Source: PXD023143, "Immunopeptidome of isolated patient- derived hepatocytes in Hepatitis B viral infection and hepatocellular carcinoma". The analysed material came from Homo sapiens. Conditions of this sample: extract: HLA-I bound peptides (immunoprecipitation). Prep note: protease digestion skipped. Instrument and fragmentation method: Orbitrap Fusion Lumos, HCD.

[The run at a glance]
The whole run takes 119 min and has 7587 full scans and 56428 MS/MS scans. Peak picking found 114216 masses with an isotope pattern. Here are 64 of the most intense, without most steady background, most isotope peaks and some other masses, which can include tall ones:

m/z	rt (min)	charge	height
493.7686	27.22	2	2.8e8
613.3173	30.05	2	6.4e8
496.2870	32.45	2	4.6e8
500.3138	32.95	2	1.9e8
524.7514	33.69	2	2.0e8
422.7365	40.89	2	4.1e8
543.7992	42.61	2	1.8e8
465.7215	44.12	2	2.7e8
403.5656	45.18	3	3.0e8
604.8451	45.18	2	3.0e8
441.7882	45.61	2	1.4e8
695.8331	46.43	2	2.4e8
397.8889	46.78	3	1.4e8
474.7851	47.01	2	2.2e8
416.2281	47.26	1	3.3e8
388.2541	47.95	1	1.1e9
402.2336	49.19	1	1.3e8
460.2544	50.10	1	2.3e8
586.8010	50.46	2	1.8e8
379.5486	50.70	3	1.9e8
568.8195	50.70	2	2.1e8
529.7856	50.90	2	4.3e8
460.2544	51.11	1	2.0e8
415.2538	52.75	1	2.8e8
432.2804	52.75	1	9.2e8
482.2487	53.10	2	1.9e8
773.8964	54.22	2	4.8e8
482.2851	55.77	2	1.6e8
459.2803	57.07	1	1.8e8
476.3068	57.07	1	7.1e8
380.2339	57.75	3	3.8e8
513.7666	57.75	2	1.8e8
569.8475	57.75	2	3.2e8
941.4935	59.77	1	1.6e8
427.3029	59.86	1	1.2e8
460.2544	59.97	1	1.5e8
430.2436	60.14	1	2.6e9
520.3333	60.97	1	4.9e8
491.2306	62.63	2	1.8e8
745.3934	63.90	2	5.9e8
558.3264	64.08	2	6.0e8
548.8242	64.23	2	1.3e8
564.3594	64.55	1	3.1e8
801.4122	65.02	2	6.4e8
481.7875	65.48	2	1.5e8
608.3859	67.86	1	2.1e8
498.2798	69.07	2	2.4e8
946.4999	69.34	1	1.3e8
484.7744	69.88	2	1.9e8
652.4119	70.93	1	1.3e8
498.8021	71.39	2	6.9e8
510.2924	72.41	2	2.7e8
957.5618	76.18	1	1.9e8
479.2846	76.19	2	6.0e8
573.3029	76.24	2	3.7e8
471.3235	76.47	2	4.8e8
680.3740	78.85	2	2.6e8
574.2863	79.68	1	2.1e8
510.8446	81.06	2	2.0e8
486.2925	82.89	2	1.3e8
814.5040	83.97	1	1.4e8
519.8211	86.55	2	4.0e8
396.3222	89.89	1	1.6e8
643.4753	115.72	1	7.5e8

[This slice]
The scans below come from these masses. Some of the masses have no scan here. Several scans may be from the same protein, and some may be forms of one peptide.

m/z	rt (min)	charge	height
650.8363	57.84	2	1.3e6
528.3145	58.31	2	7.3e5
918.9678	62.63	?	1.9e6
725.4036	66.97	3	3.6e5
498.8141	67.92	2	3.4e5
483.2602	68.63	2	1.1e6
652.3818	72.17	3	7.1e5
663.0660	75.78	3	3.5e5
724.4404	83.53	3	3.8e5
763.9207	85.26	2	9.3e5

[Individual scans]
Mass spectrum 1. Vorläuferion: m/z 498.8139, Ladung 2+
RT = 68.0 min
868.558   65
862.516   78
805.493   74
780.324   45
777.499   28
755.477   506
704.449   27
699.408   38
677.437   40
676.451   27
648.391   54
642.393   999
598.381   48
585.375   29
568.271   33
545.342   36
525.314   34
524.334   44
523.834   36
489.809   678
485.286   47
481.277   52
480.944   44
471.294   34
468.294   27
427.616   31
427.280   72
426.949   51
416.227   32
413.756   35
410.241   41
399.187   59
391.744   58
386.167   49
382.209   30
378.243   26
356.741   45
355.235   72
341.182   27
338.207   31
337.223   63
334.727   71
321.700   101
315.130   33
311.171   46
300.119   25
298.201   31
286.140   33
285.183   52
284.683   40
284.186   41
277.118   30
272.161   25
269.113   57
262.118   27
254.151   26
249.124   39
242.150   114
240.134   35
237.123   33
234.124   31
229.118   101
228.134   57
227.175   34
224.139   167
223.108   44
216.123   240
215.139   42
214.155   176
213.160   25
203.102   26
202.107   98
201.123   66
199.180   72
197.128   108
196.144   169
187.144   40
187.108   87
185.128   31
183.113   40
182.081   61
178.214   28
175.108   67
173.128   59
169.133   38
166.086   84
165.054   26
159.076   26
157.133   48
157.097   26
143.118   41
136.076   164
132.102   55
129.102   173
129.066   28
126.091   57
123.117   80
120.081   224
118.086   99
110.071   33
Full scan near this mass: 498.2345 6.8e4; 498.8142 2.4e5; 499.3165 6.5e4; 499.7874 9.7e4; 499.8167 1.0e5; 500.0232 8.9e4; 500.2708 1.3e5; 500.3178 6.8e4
Suggested sequence: QLLPRLTGV [98%]
Source protein: Peroxisomal bifunctional enzyme (EHHADH, Q08426)
Interpreted peaks:
642.393	y6
489.809	prec-H2O++
755.477	y7
214.155	a2
224.139	b2-H2O
242.150	b2
197.128	LT-H2O internal
321.700	y6++
118.086	y1
862.516	b8-NH3
805.493	b7-NH3
355.235	b3
199.180	LL-CO internal
175.108	y2
868.558	y8
337.223	b3-H2O
215.139	LT internal
187.144	LT-CO internal
545.342	y5
227.175	LL internal
525.314	PRLTG internal
338.207	b3-NH3
704.449	b6-NH3
468.294	PRLT internal
254.151	LTG-H2O internal
157.097	y2-H2O
159.076	TG internal
378.243	y7++
272.161	LTG internal

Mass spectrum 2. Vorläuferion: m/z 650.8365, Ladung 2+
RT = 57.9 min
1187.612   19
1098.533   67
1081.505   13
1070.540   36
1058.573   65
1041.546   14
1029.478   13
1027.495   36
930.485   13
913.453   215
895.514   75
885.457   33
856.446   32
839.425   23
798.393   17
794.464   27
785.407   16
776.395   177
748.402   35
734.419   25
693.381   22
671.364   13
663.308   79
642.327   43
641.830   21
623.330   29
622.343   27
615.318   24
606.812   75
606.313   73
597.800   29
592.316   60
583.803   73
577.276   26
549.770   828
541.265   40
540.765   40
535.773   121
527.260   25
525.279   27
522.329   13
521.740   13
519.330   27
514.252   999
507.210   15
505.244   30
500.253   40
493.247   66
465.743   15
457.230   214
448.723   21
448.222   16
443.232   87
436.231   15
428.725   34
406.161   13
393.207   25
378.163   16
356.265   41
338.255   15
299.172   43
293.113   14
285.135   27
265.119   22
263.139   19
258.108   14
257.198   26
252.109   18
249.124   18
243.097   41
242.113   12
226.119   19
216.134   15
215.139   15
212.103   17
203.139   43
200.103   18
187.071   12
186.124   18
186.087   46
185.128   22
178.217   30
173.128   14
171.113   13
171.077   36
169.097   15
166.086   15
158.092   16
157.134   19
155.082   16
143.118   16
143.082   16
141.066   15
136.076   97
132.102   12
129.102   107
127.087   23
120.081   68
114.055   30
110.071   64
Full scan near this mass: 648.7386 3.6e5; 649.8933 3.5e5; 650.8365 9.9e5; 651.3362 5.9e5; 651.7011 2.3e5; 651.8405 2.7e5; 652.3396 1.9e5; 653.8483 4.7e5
Suggested sequence: (ac)-AEYTRLHNALA [99%]
Source protein: Peroxisomal bifunctional enzyme (EHHADH, Q08426)
Interpreted peaks:
514.252	b8++
549.770	b9++
913.453	b7
457.230	b7++
776.395	b6
136.076	Y immonium
663.308	b5
895.514	y8
606.812	b10++ isotope
606.313	b10++
1098.533	b9
1058.573	y9
110.071	H immonium
186.087	NA internal
203.139	y2
299.172	NAL internal
642.327	prec-NH3++
243.097	b2
541.265	b9-H2O++ isotope
540.765	b9-H2O++
1070.540	a9
1027.495	b8
748.402	a6
885.457	a7
114.055	b1
505.244	b8-H2O++
597.800	b10-NH3++
525.279	y5
794.464	y7
185.128	y2-H2O
265.119	YT internal
641.830	prec-H2O++
263.139	y5++
1187.612	y10
252.109	HN internal
448.222	b7-H2O++
158.092	NA-CO internal
378.163	a3
436.231	LHNA internal
507.210	b4
1041.546	y9-NH3
293.113	EY internal
406.161	b3
1081.505	b9-NH3

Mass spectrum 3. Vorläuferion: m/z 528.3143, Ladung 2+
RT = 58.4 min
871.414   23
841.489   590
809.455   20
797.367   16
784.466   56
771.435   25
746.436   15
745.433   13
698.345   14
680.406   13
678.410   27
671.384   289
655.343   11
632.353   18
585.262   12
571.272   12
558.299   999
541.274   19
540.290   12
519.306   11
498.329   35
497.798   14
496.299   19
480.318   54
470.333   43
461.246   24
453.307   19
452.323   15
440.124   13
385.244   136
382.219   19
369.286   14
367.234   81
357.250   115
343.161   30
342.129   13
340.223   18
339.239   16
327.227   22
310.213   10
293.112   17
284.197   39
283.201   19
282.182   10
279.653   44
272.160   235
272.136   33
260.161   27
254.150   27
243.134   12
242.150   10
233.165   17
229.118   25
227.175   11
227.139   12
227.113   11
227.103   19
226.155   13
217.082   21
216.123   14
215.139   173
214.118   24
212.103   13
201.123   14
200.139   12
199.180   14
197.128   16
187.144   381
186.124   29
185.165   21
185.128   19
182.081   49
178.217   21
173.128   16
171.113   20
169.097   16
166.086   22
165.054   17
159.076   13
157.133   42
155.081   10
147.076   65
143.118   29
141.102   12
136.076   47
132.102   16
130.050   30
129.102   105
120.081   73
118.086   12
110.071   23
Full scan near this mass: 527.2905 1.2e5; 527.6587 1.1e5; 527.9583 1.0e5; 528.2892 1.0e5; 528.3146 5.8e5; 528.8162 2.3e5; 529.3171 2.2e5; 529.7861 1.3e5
Suggested sequence: TLGLLPGARGT [99%]
Source protein: Peroxisomal bifunctional enzyme (EHHADH, Q08426)
Interpreted peaks:
558.299	y6
841.489	y9
187.144	a2
671.384	y7
272.160	b3
215.139	b2
385.244	b4
357.250	a4
367.234	b4-H2O
784.466	y8
480.318	b5-H2O
279.653	y6++
470.333	a5
284.197	LGL internal
498.329	b5
143.118	LG-CO internal
254.150	b3-H2O
461.246	y5
171.113	LG internal
382.219	PGAR internal
541.274	y6-NH3
197.128	b2-H2O
199.180	LL-CO internal
159.076	y2-H2O
540.290	y6-H2O
227.175	LL internal
519.306	prec-H2O++
155.081	PG internal

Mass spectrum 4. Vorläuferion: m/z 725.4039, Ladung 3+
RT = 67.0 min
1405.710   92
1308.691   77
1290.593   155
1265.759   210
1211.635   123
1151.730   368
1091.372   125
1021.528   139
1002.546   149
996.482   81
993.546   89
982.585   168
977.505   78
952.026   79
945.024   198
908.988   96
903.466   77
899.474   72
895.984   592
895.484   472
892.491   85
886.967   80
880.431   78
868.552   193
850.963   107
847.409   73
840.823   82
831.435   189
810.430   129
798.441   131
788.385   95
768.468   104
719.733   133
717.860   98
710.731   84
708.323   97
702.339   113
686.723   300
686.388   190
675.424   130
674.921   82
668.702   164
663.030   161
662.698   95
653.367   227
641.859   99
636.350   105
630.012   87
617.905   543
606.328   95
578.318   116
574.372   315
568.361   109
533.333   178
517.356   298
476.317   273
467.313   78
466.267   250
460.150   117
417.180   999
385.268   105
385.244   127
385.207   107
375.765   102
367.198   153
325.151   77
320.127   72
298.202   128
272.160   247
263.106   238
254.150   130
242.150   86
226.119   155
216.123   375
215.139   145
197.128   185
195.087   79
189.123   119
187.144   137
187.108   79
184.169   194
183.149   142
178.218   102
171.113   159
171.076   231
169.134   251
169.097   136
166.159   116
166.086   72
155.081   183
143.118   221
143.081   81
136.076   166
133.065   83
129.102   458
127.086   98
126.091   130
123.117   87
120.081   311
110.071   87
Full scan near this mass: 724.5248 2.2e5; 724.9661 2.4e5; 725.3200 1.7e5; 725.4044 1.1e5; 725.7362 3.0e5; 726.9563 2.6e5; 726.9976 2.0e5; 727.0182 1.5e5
Suggested sequence: GLTLGHVVDEIQRNEKPVVA [90%]
Source protein: Peroxisomal bifunctional enzyme (EHHADH, Q08426)
Interpreted peaks:
895.984	b16++ isotope
895.484	b16++
272.160	b3
143.118	a2
831.435	b15++
668.702	y18+++
171.113	b2
1002.546	y18++
1021.528	b10
719.733	prec-NH3+++
798.441	y14++
254.150	b3-H2O
385.244	b4
189.123	y2
641.859	y11++
993.546	b18++
110.071	H immonium
892.491	b9
886.967	b16-NH3++
952.026	y17++

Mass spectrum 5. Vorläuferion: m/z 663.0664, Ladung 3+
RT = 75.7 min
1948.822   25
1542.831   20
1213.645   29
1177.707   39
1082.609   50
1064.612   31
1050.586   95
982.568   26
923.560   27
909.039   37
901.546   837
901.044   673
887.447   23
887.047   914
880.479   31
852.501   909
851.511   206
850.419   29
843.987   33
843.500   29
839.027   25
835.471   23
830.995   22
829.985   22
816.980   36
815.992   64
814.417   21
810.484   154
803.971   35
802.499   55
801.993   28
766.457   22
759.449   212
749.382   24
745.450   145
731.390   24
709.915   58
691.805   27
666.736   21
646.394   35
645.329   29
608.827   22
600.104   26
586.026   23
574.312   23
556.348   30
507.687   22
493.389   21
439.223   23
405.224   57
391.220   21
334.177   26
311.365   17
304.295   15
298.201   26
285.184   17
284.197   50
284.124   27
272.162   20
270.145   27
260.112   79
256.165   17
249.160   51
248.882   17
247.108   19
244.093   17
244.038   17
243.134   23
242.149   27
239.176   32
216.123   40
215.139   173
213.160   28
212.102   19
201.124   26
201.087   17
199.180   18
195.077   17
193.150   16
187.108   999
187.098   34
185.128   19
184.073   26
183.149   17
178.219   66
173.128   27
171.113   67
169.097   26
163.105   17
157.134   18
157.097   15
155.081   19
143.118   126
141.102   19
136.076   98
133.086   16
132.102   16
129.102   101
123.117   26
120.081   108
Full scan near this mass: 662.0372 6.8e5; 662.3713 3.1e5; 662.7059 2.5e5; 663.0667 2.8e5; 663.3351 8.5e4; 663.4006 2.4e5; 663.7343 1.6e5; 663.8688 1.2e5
Suggested sequence: GLLPGARGTQLLPRLTGVPA [90%]
Source protein: Peroxisomal bifunctional enzyme (EHHADH, Q08426)
Interpreted peaks:
187.108	y2
852.501	y17++
901.546	b18++ isotope
901.044	b18++
851.511	b17++
215.139	LT internal
810.484	y8
143.118	a2
129.102	GV-CO internal
171.113	b2
284.197	b3
1177.707	b12
909.039	y18++
803.971	y16++
843.987	y17-NH3++
1064.612	b11
843.500	y17-H2O++
242.149	QL internal
923.560	y9
169.097	y2-H2O
766.457	y15-H2O++
272.162	LTG internal
155.081	PG internal
157.097	GV internal

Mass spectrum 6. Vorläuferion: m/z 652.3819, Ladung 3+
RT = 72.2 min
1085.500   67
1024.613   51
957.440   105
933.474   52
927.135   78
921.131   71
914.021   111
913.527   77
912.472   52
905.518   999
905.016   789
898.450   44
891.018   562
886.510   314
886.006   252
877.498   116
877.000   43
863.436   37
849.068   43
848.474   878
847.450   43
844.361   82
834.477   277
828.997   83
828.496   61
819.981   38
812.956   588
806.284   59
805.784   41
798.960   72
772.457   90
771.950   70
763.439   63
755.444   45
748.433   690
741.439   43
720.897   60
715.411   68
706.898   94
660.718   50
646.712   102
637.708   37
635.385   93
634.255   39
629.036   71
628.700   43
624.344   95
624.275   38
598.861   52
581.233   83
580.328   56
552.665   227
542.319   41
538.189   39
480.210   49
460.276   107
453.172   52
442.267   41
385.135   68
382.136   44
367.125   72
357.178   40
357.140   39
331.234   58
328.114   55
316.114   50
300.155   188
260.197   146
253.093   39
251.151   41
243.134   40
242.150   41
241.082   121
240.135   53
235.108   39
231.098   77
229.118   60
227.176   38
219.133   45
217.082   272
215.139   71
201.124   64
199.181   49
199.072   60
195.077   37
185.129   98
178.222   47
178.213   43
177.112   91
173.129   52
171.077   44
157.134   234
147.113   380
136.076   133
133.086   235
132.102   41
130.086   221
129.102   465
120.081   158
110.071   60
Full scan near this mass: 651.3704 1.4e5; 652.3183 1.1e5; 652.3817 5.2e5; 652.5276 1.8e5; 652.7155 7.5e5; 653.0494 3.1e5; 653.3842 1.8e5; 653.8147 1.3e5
Suggested sequence: ALDLITSGRRILADEALK [99%]
Source protein: Peroxisomal bifunctional enzyme (EHHADH, Q08426)
Interpreted peaks:
905.518	b17++ isotope
848.474	b16++
905.016	b17++
748.433	b14++
812.956	b15++
129.102	y1-H2O
147.113	y1
886.510	y16++ isotope
886.006	y16++
157.134	a2
552.665	y15+++
130.086	y1-NH3
300.155	b3
260.197	y2
877.498	y16-NH3++
460.276	y4
646.712	prec-NH3+++
185.129	b2
706.898	y13-NH3++
772.457	y14++ isotope
828.997	y15++ isotope
215.139	IT internal
629.036	y17+++ isotope
771.950	y14++
715.411	y13++
201.124	LD-CO internal
763.439	y14-NH3++
828.496	y15++
229.118	LD internal
331.234	y3
598.861	b11++
316.114	ADE internal
199.181	LI-CO internal
877.000	y16-H2O++
628.700	y17+++
442.267	y4-H2O
542.319	b10++
227.176	LI internal
819.981	y15-NH3++

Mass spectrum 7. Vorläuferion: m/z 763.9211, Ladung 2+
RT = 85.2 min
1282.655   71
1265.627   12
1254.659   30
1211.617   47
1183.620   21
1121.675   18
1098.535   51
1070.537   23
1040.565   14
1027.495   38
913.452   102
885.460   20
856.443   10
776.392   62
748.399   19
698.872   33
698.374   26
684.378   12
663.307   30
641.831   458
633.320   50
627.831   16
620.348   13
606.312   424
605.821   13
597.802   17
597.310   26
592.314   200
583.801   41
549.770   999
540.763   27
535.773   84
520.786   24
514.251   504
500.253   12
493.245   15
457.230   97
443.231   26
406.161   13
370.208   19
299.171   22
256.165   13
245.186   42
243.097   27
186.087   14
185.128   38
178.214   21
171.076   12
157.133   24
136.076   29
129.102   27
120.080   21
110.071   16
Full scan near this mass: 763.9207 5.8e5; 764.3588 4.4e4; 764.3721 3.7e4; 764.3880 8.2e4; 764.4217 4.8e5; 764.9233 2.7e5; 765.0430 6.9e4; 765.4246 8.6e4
Relative to scan 2, this peptide measures about 226.17 Da heavier. Recurring here: scan 2's b6, b7, b7++, b8, b8++, b9, b9++ and b10++. Shifted by that mass: scan 2's y8 to 1121.675 (y10 here).
Suggested sequence: (ac)-AEYTRLHNALALI [99%]
Source protein: Peroxisomal bifunctional enzyme (EHHADH, Q08426)
Interpreted peaks:
549.770	b9++
514.251	b8++
641.831	b11++
606.312	b10++
913.452	b7
457.230	b7++
1282.655	b11
776.392	b6
1098.535	b9
633.320	b11-NH3++
1211.617	b10
245.186	y2
1027.495	b8
185.128	AL internal
698.872	b12++ isotope
1254.659	a11
663.307	b5
136.076	Y immonium
540.763	b9-H2O++
243.097	b2
698.374	b12++
597.310	b10-H2O++
157.133	AL-CO internal
1070.537	a9
299.171	NAL internal
1183.620	a10
885.460	a7
748.399	a6
370.208	NALA internal
1121.675	y10
597.802	b10-NH3++
110.071	H immonium
186.087	NA internal
406.161	b3
256.165	ALA internal
1265.627	b11-NH3

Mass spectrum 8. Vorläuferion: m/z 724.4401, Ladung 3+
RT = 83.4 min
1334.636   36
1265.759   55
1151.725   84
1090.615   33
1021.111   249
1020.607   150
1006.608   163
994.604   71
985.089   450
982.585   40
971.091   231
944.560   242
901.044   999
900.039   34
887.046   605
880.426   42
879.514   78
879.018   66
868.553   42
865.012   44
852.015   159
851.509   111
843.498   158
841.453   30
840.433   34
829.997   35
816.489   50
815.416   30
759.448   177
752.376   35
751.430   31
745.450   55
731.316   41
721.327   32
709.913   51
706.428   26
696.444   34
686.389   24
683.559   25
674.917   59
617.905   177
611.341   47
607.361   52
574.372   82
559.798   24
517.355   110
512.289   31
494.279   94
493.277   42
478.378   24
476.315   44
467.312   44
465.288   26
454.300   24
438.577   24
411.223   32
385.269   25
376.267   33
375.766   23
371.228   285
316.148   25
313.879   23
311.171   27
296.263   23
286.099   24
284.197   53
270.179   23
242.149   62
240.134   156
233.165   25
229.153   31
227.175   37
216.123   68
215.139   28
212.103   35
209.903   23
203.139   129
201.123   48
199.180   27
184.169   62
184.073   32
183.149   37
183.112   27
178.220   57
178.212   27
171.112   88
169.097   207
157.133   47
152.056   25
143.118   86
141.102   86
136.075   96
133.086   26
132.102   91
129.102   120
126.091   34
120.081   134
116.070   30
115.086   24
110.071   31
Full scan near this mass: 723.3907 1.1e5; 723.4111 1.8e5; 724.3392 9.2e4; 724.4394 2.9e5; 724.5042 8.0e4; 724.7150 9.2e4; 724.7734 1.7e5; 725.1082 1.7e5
Compared with scan 5, this peptide measures about 184.12 Da heavier. Shared peaks include scan 5's b2, b3, b17++ and b18++. Moved by the same mass, divided by the ion's charge: scan 5's y2 to 371.228 (y4 here), y8 to 994.604 (y10 here), y17++ to 944.560 (y19++ here).
Suggested sequence: GLLPGARGTQLLPRLTGVPAAL [90%]
Source protein: Peroxisomal bifunctional enzyme (EHHADH, Q08426)
Interpreted peaks:
901.044	b18++
985.089	b20++
371.228	y4
1021.111	b21++ isotope
944.560	y19++
852.015	b17++ isotope
240.134	PAA internal
1020.607	b21++
203.139	y2
851.509	b17++
132.102	y1
171.112	b2
143.118	a2
994.604	y10
674.917	y13++
284.197	b3

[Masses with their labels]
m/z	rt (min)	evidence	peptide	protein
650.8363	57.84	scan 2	(ac)-AEYTRLHNALA	EHHADH
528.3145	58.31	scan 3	TLGLLPGARGT	EHHADH
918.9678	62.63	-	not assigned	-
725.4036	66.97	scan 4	GLTLGHVVDEIQRNEKPVVA	EHHADH
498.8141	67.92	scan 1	QLLPRLTGV	EHHADH
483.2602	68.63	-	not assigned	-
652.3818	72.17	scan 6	ALDLITSGRRILADEALK	EHHADH
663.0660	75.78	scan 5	GLLPGARGTQLLPRLTGVPA	EHHADH
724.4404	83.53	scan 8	GLLPGARGTQLLPRLTGVPAAL	EHHADH
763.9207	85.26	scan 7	(ac)-AEYTRLHNALALI	EHHADH

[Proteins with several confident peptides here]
- Scans 1, 2, 3, 4, 5, 6, 7 and 8: 8 peptides of Peroxisomal bifunctional enzyme (EHHADH, Q08426). These scans cover residues 2-14, 73-92 and 126-165 of its 723 residues.